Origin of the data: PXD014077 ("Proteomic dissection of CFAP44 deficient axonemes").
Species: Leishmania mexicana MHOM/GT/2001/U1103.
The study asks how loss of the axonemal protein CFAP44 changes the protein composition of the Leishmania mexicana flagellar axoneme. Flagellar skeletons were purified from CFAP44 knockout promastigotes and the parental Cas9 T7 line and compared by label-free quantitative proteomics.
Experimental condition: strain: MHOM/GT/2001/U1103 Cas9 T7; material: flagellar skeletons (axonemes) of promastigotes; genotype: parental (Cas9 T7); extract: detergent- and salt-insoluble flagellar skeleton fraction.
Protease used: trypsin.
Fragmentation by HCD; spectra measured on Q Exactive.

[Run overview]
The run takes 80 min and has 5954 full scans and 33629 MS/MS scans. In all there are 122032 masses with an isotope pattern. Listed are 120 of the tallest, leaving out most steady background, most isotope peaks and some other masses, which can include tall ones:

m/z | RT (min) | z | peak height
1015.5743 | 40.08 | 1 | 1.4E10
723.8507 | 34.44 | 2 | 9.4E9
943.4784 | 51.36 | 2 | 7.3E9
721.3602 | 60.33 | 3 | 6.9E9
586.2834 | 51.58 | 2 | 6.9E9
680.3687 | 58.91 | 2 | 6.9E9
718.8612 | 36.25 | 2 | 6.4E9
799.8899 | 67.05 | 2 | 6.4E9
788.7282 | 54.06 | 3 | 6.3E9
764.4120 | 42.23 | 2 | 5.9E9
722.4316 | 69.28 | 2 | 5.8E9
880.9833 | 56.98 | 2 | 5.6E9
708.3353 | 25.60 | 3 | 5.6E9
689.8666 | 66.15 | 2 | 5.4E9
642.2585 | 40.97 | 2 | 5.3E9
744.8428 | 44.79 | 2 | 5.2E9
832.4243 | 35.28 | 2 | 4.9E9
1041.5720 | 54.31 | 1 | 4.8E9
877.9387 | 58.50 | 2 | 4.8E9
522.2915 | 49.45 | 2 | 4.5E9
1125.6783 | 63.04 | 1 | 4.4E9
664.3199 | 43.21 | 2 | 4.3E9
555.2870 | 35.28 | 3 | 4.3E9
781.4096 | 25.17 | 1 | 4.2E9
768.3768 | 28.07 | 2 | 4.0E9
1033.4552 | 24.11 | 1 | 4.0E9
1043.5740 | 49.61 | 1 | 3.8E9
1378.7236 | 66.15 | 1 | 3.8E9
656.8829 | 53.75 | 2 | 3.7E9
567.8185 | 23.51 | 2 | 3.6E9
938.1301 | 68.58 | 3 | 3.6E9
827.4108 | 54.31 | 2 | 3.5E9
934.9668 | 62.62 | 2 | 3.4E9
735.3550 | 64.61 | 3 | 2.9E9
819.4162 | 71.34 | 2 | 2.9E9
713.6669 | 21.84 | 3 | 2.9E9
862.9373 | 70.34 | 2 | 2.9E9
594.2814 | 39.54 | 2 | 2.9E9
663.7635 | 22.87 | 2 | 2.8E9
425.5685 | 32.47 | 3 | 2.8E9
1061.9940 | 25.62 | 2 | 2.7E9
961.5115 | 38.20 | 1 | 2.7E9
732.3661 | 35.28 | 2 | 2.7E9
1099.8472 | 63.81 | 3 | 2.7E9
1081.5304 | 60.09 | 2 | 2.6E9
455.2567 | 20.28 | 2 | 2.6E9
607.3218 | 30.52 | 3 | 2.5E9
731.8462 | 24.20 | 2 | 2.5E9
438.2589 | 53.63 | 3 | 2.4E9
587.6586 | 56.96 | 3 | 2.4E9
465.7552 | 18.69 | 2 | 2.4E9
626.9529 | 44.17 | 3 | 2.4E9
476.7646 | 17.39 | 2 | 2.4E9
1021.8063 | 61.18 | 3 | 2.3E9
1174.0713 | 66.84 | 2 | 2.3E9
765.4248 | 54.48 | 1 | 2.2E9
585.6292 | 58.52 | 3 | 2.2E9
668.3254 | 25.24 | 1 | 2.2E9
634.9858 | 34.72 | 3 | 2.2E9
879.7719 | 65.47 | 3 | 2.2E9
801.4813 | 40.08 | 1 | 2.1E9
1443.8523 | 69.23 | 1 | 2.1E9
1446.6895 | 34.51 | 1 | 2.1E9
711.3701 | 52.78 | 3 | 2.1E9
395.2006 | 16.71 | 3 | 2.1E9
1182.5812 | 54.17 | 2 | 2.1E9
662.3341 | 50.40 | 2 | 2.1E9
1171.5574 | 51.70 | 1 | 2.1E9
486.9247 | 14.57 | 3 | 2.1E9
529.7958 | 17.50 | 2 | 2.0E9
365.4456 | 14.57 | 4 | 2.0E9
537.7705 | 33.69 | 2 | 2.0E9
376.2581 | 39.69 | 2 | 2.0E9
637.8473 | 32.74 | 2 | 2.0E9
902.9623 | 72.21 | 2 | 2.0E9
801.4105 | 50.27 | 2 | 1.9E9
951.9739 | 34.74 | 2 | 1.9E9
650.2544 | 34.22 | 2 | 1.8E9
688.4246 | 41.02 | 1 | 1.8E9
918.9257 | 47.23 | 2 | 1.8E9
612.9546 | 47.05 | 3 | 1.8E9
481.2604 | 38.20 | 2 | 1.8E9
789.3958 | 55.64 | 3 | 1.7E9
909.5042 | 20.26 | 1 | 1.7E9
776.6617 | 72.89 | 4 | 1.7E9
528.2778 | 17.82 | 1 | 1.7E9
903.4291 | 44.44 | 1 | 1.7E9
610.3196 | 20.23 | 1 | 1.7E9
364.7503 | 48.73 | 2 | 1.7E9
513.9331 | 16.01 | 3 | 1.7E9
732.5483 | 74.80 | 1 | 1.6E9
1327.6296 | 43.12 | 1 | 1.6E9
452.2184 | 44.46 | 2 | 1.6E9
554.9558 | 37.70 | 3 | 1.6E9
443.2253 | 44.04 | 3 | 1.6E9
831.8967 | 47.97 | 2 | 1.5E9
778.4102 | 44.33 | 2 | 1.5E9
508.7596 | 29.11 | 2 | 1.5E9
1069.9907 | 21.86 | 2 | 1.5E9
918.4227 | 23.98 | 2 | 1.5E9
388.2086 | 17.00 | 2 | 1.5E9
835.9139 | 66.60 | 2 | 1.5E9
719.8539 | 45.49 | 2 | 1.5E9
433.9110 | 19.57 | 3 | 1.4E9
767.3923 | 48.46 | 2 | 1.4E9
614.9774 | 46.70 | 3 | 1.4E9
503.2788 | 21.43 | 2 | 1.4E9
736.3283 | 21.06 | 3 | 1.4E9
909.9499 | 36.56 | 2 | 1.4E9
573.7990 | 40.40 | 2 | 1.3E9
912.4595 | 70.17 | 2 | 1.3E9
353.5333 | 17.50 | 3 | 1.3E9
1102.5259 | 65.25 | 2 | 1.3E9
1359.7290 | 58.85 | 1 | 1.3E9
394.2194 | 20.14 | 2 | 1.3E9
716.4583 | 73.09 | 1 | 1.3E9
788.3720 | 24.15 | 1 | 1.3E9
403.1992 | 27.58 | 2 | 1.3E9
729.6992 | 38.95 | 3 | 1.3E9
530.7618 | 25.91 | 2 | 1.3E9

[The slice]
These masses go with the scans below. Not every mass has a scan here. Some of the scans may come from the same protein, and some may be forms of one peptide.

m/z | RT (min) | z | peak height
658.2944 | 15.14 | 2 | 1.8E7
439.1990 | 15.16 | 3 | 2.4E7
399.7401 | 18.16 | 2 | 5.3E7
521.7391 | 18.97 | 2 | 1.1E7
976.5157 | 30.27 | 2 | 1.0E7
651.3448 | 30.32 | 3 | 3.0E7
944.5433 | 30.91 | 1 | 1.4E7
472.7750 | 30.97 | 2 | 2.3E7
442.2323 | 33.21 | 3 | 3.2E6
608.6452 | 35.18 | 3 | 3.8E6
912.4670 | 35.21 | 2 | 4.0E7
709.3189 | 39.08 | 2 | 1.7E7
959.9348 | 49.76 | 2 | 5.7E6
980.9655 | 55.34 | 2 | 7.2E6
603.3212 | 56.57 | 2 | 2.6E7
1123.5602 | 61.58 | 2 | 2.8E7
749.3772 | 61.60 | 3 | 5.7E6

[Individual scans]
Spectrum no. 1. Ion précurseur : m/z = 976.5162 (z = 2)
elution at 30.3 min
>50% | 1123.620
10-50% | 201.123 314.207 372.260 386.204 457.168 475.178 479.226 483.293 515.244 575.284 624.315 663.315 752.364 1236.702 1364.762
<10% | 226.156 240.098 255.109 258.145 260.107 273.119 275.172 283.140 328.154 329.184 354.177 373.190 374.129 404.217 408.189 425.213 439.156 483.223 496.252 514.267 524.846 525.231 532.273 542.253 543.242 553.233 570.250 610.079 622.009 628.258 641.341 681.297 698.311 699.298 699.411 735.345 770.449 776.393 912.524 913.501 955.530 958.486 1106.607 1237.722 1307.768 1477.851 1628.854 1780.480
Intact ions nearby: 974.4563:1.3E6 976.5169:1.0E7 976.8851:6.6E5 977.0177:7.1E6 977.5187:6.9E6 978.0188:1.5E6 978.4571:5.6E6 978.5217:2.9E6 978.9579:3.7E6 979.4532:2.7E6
Peak annotations: int. PK = 226.156, int. GNT-H2O = 255.109, int. GNT = 273.119, int. PAN = 283.140, int. NTI = 329.184, int. QQP = 354.177, y3 = 372.260, b4 = 374.129, int. GNTI = 386.204, int. AQQP = 425.213, b5-H2O = 457.168, b5 = 475.178, y4-NH3 = 483.293, int. PANAAA = 496.252, b6-H2O = 570.250, b7-NH3 = 628.258, b8-H2O = 698.311, b8-NH3 = 699.298, y6 = 699.411, y7 = 770.449, y9 = 955.530, y11 = 1123.620, y12 = 1236.702, y14 = 1364.762, y15 = 1477.851
Top hit: SDGNTIGAIPANAAAQQPKK
Estimated confidence: 99%
From: Glycosomal membrane like protein (LMXM_24_0150, E9AWK4)

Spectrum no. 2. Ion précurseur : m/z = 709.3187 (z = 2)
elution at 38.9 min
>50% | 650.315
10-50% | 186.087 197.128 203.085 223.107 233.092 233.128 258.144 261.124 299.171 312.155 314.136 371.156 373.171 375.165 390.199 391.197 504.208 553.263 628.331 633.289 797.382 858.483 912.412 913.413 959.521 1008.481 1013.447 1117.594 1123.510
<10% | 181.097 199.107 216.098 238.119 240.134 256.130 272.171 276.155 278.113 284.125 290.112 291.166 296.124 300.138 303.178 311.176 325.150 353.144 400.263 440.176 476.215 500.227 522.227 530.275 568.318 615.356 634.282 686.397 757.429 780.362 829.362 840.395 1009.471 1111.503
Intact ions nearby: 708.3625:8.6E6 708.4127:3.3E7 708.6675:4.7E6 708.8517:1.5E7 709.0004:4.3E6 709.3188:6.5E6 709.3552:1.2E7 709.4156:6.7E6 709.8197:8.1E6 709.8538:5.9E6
Peak annotations: a2 = 223.107, b2-H2O = 233.092, int. GPT-H2O = 238.119, int. GPT = 256.130, y2-H2O = 258.144, y2 = 276.155, b3-H2O = 290.112, int. PTD-H2O = 296.124, int. PTD = 314.136, int. GPTD = 371.156, y3-NH3 = 373.171, int. PYN = 375.165, y3 = 390.199, int. PYNE = 504.208, y4 = 553.263, y5-NH3 = 633.289, y5 = 650.315, y6-NH3 = 780.362, y6 = 797.382, y7 = 912.412, y7 13C = 913.413, y8 = 1013.447
Top hit: YSGPTDFPYNEK
Estimated confidence: 99%
From: Calpain-like cysteine peptidase (LMXM_20_1280, E9AUR8)

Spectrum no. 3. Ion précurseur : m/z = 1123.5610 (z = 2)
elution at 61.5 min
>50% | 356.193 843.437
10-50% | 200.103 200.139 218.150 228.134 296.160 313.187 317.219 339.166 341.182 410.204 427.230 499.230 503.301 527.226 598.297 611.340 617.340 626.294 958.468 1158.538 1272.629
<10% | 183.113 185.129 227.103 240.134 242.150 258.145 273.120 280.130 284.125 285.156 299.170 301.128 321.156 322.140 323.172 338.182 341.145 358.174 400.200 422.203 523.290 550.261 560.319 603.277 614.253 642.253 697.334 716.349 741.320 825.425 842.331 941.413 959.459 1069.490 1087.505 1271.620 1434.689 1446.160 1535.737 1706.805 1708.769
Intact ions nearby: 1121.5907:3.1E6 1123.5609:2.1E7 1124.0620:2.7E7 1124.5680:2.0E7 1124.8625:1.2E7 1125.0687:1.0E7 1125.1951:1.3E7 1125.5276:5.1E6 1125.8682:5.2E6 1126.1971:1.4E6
Peak annotations: int. AL = 185.129, int. QA = 200.103, a2 = 200.139, y2 = 218.150, int. PE = 227.103, b2 = 228.134, int. LQ = 242.150, int. GNT = 273.120, int. PEG = 284.125, int. LGN = 285.156, int. GGW = 301.128, int. LQA = 313.187, y3 = 317.219, b3-H2O = 338.182, b3-NH3 = 339.166, int. PEGG = 341.145, b3 = 356.193, int. GGWV = 400.200, b4-NH3 = 410.204, b4 = 427.230, y4 = 503.301, b5-NH3 = 523.290, int. PEGGW = 527.226, y5 = 560.319, y6 = 617.340, int. PEGGWV = 626.294, y8-H2O = 825.425, y8 = 843.437, y9 = 958.468, y10-H2O = 1069.490, y10 = 1087.505, y11 = 1158.538, y12 = 1271.620, y12 13C = 1272.629, y13 = 1434.689, y14 = 1535.737, y16 = 1706.805
Top hit: NLQALGNTYLAEDPEGGWVAK
Estimated confidence: 99%
From: Calpain-like cysteine peptidase (LMXM_20_1280, E9AUR8)

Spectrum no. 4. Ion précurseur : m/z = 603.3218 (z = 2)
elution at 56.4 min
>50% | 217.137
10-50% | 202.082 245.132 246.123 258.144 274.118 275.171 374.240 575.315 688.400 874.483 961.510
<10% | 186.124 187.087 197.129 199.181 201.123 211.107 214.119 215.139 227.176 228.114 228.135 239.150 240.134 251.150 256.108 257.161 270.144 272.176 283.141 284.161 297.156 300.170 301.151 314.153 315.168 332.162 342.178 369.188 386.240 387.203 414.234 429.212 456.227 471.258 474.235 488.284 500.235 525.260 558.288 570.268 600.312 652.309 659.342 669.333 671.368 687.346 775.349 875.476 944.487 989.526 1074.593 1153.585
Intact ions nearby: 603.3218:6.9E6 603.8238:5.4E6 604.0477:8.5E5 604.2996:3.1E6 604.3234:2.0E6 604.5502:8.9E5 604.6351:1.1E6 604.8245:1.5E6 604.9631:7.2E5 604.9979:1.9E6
Peak annotations: int. NV-CO = 186.124, int. LS = 201.123, int. SN = 202.082, int. NV = 214.119, a2 = 217.137, int. VQ = 228.135, b2 = 245.132, int. SW-CO = 246.123, int. SW-H2O = 256.108, y2-H2O = 257.161, y2-NH3 = 258.144, int. WL-CO = 272.176, int. SW = 274.118, y2 = 275.171, int. SNV-H2O = 283.141, int. LSN-H2O = 297.156, int. WL = 300.170, int. SNV = 301.151, b3-H2O = 314.153, int. LSN = 315.168, b3 = 332.162, int. NVQ = 342.178, y3 = 374.240, int. LSW = 387.203, int. LSNV = 414.234, int. SNVQ = 429.212, y4-NH3 = 471.258, int. SWLS = 474.235, y4 = 488.284, b4-H2O = 500.235, y5-NH3 = 558.288, y5 = 575.315, y6-NH3 = 671.368, y6 = 688.400, y7 = 874.483, y8-NH3 = 944.487, y8 = 961.510, y9 = 1074.593
Top hit: MLSWLSNVQK
Estimated confidence: 99%
From: Glycosomal membrane like protein (LMXM_24_0150, E9AWK4)

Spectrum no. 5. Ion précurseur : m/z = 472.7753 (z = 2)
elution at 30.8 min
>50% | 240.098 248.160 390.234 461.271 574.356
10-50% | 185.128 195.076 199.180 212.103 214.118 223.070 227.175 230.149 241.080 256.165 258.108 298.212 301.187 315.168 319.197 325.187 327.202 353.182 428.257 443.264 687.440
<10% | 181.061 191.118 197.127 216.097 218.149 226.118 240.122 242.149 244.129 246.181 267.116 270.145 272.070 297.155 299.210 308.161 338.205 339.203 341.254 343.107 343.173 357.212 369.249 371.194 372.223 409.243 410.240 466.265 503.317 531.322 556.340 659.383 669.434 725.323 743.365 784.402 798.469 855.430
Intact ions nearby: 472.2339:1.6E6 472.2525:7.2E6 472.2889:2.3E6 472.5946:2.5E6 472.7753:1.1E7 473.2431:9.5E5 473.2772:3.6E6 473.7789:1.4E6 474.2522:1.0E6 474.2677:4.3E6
Peak annotations: int. LA = 185.128, int. LL-CO = 199.180, int. AAA = 214.118, int. AAT-H2O = 226.118, int. LL = 227.175, y2-H2O = 230.149, b2-H2O = 240.098, b2-NH3 = 241.080, int. QL = 242.149, int. AAT = 244.129, y2 = 248.160, int. LAA = 256.165, b2 = 258.108, int. LLA = 298.212, y3-H2O = 301.187, int. AAAT = 315.168, y3 = 319.197, int. LAAA = 327.202, b3-H2O = 353.182, int. LLAA = 369.249, b3 = 371.194, y4-H2O = 372.223, y4 = 390.234, y5-H2O = 443.264, y5 = 461.271, b4-H2O = 466.265, y6-H2O = 556.340, y6 = 574.356, y7-H2O = 669.434, y7 = 687.440, y8-NH3 = 798.469
Top hit: EQLLAAATK
Estimated confidence: 99%
From: Glycosomal membrane like protein (LMXM_24_0150, E9AWK4)

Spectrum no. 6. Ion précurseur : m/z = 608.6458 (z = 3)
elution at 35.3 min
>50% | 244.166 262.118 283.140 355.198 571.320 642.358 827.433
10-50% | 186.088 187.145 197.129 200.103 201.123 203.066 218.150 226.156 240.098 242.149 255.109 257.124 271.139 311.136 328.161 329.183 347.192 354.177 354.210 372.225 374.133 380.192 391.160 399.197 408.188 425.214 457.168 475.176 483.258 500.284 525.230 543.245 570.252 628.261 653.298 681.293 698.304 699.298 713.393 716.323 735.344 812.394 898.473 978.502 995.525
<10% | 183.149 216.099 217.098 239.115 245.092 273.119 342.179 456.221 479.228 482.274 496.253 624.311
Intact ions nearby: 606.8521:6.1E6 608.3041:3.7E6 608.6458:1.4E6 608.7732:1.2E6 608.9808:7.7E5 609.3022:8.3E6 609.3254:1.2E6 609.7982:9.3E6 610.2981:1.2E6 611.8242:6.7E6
Against scan 1, this peptide measures about 128.10 Da lighter. The peaks in common include that scan's b4 and b5. Moved by the same mass: scan 1's y3 to 244.166 (y2 here), y6 to 571.320 (y5 here), y7 to 642.358 (y6 here), y9 to 827.433 (y8 here), y11 to 995.525 (y10 here).
Peak annotations: int. AN = 186.088, int. AQ = 200.103, b2 = 203.066, int. NT = 216.099, y2-H2O = 226.156, int. IGA = 242.149, y2 = 244.166, int. GNT-H2O = 255.109, int. QQ = 257.124, int. AAQ = 271.139, int. GNT = 273.119, int. PAN = 283.140, int. AQQ = 328.161, int. NTI = 329.183, int. AAAQ = 342.179, int. QQP = 354.177, y3-NH3 = 355.198, y3 = 372.225, b4 = 374.133, int. AAQQ = 399.197, int. AQQP = 425.214, b5-H2O = 457.168, b5 = 475.176, y4-H2O = 482.274, y4-NH3 = 483.258, int. PANAAA = 496.253, y4 = 500.284, b6-H2O = 570.252, y5 = 571.320, b7-NH3 = 628.261, y6 = 642.358, b8-H2O = 698.304, b8-NH3 = 699.298, y7 = 713.393, b8 = 716.323, y8 = 827.433, y9 = 898.473, y10-NH3 = 978.502, y10 = 995.525
Top hit: SDGNTIGAIPANAAAQQPK
Estimated confidence: 99%
From: Glycosomal membrane like protein (LMXM_24_0150, E9AWK4)

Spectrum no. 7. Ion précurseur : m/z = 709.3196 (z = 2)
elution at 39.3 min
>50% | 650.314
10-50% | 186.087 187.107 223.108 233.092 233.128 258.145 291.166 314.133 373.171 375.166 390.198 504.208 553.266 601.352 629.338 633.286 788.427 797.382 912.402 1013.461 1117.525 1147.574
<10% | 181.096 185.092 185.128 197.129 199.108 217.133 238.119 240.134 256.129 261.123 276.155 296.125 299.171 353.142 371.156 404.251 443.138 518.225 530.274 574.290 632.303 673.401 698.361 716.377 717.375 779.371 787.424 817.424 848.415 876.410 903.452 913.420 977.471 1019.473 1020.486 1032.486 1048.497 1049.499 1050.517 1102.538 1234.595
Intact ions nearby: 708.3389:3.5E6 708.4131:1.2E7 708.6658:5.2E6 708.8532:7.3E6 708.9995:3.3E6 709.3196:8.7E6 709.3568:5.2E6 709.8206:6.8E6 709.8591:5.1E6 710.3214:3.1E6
Same precursor as scan 2 and at about the same time. Shared peaks include scan 2's y2, y3, y4, y5, y6, y7 and y8.
Peak annotations: a2 = 223.108, b2-H2O = 233.092, int. GPT-H2O = 238.119, int. GPT = 256.129, y2-H2O = 258.145, y2 = 276.155, int. PTD-H2O = 296.125, int. PTD = 314.133, int. GPTD = 371.156, y3-NH3 = 373.171, int. PYN = 375.166, y3 = 390.198, int. PYNE = 504.208, y4 = 553.266, y5-H2O = 632.303, y5-NH3 = 633.286, y5 = 650.314, y6-H2O = 779.371, y6 = 797.382, y7 = 912.402, y8 = 1013.461
Top hit: YSGPTDFPYNEK
Estimated confidence: 99%
From: Calpain-like cysteine peptidase (LMXM_20_1280, E9AUR8)
Probably co-isolated: MREIVSC[+57.0215]QAGQC[+57.0215]GNQIGSK, 3+, precursor 708.33. Ions: y3 = 291.166, y4 = 404.251, b4 = 530.274, b6 = 716.377, b7 = 876.410

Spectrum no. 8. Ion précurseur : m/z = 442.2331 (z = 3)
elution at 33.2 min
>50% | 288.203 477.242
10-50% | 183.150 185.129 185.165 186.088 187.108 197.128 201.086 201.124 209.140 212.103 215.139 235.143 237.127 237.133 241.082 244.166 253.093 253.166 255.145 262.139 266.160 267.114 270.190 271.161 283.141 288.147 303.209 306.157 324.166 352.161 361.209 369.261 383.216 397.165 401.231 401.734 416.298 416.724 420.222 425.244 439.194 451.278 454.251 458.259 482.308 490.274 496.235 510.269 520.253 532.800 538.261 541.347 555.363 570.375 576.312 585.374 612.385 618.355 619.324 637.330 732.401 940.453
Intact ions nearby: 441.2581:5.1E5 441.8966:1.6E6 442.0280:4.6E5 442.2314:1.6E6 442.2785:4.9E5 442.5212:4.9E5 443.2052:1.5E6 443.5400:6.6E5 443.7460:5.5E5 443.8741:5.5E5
Peak annotations: no ion series assigned
Top hit: unknown

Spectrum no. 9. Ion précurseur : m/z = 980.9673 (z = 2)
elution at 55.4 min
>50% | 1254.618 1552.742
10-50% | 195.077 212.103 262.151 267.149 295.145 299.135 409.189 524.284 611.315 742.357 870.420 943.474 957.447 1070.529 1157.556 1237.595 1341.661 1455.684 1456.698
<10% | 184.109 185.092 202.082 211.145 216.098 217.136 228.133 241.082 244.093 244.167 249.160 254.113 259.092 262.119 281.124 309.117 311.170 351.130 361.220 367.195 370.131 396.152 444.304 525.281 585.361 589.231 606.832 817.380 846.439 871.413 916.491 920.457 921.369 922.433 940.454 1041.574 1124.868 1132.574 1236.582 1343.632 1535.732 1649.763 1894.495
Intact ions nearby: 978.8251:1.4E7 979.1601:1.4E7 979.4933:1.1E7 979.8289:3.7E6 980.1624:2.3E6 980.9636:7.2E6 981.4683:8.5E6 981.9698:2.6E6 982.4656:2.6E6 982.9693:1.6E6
Peak annotations: int. NP-CO = 184.109, int. SP = 185.092, int. NS = 202.082, int. NP = 212.103, int. SQ = 216.098, int. FN = 262.119, y2 = 262.151, a2 = 267.149, int. PNS-H2O = 281.124, b2 = 295.145, int. PNS = 299.135, y3 = 361.220, b3 = 409.189, y4 = 524.284, y5 = 611.315, y6 = 742.357, y7 = 870.420, y8 = 957.447, y9 = 1070.529, y10 = 1157.556, y11-NH3 = 1237.595, y11 = 1254.618, y12 = 1341.661, y13 = 1455.684, y13 13C = 1456.698, y14-NH3 = 1535.732, y14 = 1552.742, y15-NH3 = 1649.763
Top hit: FFNPNSPSLSQMSYVSR
Estimated confidence: 99%
From: Glycosomal membrane like protein (LMXM_24_0150, E9AWK4)

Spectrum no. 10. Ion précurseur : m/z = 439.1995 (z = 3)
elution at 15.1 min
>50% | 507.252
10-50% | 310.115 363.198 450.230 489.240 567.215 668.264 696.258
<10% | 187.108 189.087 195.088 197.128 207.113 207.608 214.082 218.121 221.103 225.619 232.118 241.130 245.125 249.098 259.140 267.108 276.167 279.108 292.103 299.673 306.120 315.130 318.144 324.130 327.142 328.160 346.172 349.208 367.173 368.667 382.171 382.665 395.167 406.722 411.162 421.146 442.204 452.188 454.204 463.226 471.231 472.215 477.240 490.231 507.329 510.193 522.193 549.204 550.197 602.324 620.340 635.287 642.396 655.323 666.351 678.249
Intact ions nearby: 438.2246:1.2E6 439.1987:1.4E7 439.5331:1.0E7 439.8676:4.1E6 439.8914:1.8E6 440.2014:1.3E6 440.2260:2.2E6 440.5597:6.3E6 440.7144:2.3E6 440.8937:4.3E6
Peak annotations: int. ST = 189.087, int. HG = 195.088, y4^2 = 225.619, y5-H2O^2 = 245.125, int. EH-H2O = 249.098, y2-NH3 = 259.140, int. EH = 267.108, y2 = 276.167, int. EHG-H2O = 306.120, int. HGD = 310.115, int. EHG = 324.130, y3-NH3 = 346.172, y3 = 363.198, a4 = 367.173, b4 = 395.167, y4 = 450.230, b5 = 452.188, y5-H2O = 489.240, y5 = 507.252, b6-H2O = 549.204, b6 = 567.215, y6-H2O = 602.324, y6 = 620.340, a7 = 668.264, b7-H2O = 678.249, b7 = 696.258
Top hit: GAEHGDELGSSTR
Estimated confidence: 99%
From: Calpain-like cysteine peptidase (LMXM_20_1280, E9AUR8)

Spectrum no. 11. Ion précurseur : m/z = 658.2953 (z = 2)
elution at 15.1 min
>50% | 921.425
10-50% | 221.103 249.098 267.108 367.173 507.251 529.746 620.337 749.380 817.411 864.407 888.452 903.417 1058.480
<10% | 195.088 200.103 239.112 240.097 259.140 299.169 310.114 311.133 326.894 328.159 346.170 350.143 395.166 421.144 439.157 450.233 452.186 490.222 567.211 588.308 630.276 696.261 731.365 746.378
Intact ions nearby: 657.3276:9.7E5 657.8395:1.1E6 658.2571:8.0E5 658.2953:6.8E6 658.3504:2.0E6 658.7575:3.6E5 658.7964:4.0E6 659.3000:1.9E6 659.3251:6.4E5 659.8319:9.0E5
Same neutral mass as scan 10, in a different charge state and at about the same time. The peaks in common include that scan's b4, b5, b6, b7, y4, y5 and y6.
Peak annotations: int. HG = 195.088, int. EH-CO = 239.112, b3-H2O = 240.097, int. EH-H2O = 249.098, y2-NH3 = 259.140, int. EH = 267.108, int. HGD = 310.114, y3-NH3 = 346.170, a4 = 367.173, b4 = 395.166, int. EHGD = 439.157, y4 = 450.233, b5 = 452.186, y5-NH3 = 490.222, y5 = 507.251, y10^2 = 529.746, b6 = 567.211, y6 = 620.337, b7 = 696.261, y7-H2O = 731.365, y7 = 749.380, y8 = 864.407, y9-H2O = 903.417, y9 = 921.425, y10 = 1058.480
Top hit: GAEHGDELGSSTR
Estimated confidence: 99%
From: Calpain-like cysteine peptidase (LMXM_20_1280, E9AUR8)

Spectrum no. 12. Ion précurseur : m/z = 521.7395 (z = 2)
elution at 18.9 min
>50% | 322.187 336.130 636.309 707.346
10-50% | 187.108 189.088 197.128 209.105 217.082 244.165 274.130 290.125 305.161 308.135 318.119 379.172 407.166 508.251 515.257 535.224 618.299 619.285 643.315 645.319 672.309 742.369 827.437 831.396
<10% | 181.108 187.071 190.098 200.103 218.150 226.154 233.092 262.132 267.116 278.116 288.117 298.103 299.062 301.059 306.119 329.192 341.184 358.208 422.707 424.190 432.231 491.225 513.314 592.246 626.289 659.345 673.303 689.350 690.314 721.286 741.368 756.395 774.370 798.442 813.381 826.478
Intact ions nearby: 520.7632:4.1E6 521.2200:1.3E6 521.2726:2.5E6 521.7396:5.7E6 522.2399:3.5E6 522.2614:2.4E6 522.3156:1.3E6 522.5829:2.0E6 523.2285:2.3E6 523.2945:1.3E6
Peak annotations: int. HA-CO = 181.108, int. GE = 187.071, int. AQ = 200.103, int. HA = 209.105, b6-NH3^2 = 288.117, y2-NH3 = 305.161, a3 = 308.135, b3-H2O = 318.119, y2 = 322.187, b3 = 336.130, a4 = 379.172, b4 = 407.166, y7^2 = 422.707, y4-NH3 = 491.225, y4 = 508.251, b5 = 535.224, b6 = 592.246, y5-H2O = 618.299, y5-NH3 = 619.285, y5 = 636.309, y6-NH3 = 690.314, y6 = 707.346, b7 = 721.286
Top hit: [-17.0265]-QSHAQGEFR
Estimated confidence: 99%
From: Calpain-like cysteine peptidase (LMXM_20_1280, E9AUR8)

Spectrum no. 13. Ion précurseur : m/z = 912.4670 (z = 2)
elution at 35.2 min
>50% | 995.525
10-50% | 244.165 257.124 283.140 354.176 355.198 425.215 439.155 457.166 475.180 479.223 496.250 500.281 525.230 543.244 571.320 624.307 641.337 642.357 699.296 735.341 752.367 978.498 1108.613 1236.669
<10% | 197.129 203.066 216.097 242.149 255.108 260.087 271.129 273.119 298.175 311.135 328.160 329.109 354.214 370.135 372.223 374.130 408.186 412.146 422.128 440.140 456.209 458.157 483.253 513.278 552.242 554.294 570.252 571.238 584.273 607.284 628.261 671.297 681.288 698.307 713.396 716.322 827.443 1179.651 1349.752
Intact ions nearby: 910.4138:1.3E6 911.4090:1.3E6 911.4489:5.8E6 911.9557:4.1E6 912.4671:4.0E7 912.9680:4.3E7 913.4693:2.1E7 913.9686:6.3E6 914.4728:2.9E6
The same neutral mass as scan 6, at another charge and at about the same time. Recurring here: that scan's y2, y3, y4, y5, y6, y7, y8 and y10.
Peak annotations: b2 = 203.066, int. NT = 216.097, int. IGA = 242.149, y2 = 244.165, int. GNT-H2O = 255.108, int. QQ = 257.124, b3 = 260.087, int. GNT = 273.119, int. PAN = 283.140, int. AQQ = 328.160, int. QQP = 354.176, y3-H2O = 354.214, y3-NH3 = 355.198, y3 = 372.223, b4 = 374.130, int. AQQP = 425.215, b5-H2O = 457.166, b5-NH3 = 458.157, b5 = 475.180, y4-NH3 = 483.253, int. PANAAA = 496.250, y4 = 500.281, y5-NH3 = 554.294, b6-H2O = 570.252, b6-NH3 = 571.238, y5 = 571.320, b7-NH3 = 628.261, y6 = 642.357, b8-H2O = 698.307, b8-NH3 = 699.296, y7 = 713.396, b8 = 716.322, y8 = 827.443, y10-NH3 = 978.498, y10 = 995.525, y11 = 1108.613, y12 = 1179.651, y13 = 1236.669, y14 = 1349.752
Top hit: SDGNTIGAIPANAAAQQPK
Estimated confidence: 99%
From: Glycosomal membrane like protein (LMXM_24_0150, E9AWK4)

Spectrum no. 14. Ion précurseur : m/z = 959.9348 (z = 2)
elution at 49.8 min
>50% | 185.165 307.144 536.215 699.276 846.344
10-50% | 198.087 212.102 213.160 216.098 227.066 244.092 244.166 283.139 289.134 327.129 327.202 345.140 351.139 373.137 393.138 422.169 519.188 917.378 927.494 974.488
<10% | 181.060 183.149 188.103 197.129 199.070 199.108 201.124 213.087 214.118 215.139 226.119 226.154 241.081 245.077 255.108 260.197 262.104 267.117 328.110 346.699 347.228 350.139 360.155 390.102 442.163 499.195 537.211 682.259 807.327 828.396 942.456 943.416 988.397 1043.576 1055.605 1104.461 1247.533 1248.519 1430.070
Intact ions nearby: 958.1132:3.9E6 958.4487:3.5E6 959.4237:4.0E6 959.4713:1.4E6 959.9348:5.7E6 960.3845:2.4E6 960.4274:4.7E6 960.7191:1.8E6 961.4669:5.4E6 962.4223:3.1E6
Peak annotations: a2 = 185.165, int. NT-CO = 188.103, int. NT-H2O = 198.087, b2 = 213.160, int. VN = 214.118, int. NT = 216.098, int. EN = 244.092, y2-H2O = 289.134, y2 = 307.144, int. NTE-H2O = 327.129, b3 = 327.202, int. NTE = 345.140, int. YND = 393.138, y3 = 422.169, y4-NH3 = 519.188, y4 = 536.215, y5 = 699.276, y6 = 846.344, y7 = 917.378
Top hit: LVNTENGSWAFYNDC[+57.0215]K with an M+1 precursor
Estimated confidence: 75%
Lower-ranked matches: LVNTEN[+0.9840]GSWAFYNDC[+57.0215]K 10%
Deamidation and a 13C precursor both add about 1 Da.
From: Calpain-like cysteine peptidase (LMXM_20_1280, E9AUR8)

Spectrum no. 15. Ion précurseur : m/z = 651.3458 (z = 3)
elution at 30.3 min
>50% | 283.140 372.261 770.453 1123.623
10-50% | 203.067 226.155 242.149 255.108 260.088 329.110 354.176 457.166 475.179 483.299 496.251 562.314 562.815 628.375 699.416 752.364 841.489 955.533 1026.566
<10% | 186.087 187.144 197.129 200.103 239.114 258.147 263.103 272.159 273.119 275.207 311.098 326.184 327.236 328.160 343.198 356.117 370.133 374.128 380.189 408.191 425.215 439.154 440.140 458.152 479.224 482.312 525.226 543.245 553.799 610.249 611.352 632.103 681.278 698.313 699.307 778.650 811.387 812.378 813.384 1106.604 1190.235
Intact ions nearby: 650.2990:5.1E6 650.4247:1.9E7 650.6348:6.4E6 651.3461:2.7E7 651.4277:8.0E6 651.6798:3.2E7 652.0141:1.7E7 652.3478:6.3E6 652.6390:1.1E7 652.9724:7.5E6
The same neutral mass as scan 1, at another charge and at about the same time. The peaks in common include that scan's b4, b5, y3, y6, y7, y9 and y11.
Peak annotations: int. AN = 186.087, int. AQ = 200.103, b2 = 203.067, int. PK = 226.155, y4-NH3^2 = 242.149, int. GNT-H2O = 255.108, b3 = 260.088, int. TIG = 272.159, int. GNT = 273.119, y2 = 275.207, int. PAN = 283.140, int. AQQ = 328.160, int. TIGA = 343.198, int. QQP = 354.176, b4-H2O = 356.117, y3 = 372.261, b4 = 374.128, int. AQQP = 425.215, b5-H2O = 457.166, b5-NH3 = 458.152, b5 = 475.179, y4-H2O = 482.312, int. PANAAA = 496.251, y11-NH3^2 = 553.799, y11^2 = 562.314, y11^2 13C = 562.815, y5-NH3 = 611.352, y5 = 628.375, b8-H2O = 698.313, y6 = 699.416, y7 = 770.453, b9-NH3 = 812.378, b9-NH3 13C = 813.384, y8 = 841.489, y9 = 955.533, y10 = 1026.566, y11-NH3 = 1106.604, y11 = 1123.623
Top hit: SDGNTIGAIPANAAAQQPKK
Estimated confidence: 99%
From: Glycosomal membrane like protein (LMXM_24_0150, E9AWK4)

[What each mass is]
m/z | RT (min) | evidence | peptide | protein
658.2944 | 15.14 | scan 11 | GAEHGDELGSSTR | Calpain-like cysteine peptidase (E9AUR8)
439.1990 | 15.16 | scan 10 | GAEHGDELGSSTR | Calpain-like cysteine peptidase (E9AUR8)
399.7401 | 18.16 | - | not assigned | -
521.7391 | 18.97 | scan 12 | [-17.0265]-QSHAQGEFR | Calpain-like cysteine peptidase (E9AUR8)
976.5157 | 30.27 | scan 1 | SDGNTIGAIPANAAAQQPKK | Glycosomal membrane like protein (E9AWK4)
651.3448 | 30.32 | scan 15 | SDGNTIGAIPANAAAQQPKK | Glycosomal membrane like protein (E9AWK4)
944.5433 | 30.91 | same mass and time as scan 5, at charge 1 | EQLLAAATK | Glycosomal membrane like protein (E9AWK4)
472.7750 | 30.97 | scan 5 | EQLLAAATK | Glycosomal membrane like protein (E9AWK4)
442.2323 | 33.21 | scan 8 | not assigned | -
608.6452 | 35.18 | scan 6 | SDGNTIGAIPANAAAQQPK | Glycosomal membrane like protein (E9AWK4)
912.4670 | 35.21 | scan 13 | SDGNTIGAIPANAAAQQPK | Glycosomal membrane like protein (E9AWK4)
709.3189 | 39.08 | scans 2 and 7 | YSGPTDFPYNEK | Calpain-like cysteine peptidase (E9AUR8)
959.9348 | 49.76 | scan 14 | LVNTENGSWAFYNDC[+57.0215]K with an M+1 precursor (uncertain) | Calpain-like cysteine peptidase (E9AUR8)
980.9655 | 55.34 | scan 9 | FFNPNSPSLSQMSYVSR | Glycosomal membrane like protein (E9AWK4)
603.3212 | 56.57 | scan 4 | MLSWLSNVQK | Glycosomal membrane like protein (E9AWK4)
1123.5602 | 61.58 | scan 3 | NLQALGNTYLAEDPEGGWVAK | Calpain-like cysteine peptidase (E9AUR8)
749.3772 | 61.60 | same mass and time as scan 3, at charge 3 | NLQALGNTYLAEDPEGGWVAK | Calpain-like cysteine peptidase (E9AUR8)

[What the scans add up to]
- Scans 1, 4, 5, 6, 9, 13 and 15: 5 peptides of Glycosomal membrane like protein (LMXM_24_0150, E9AWK4). These scans cover residues 56-65, 104-120 and 192-220 of its 220 residues.
- Scans 2, 3, 7, 10, 11, 12 and 14: 5 peptides of Calpain-like cysteine peptidase (LMXM_20_1280, E9AUR8). These scans cover residues 5-25, 39-54, 70-90 and 139-151 of its 151 residues.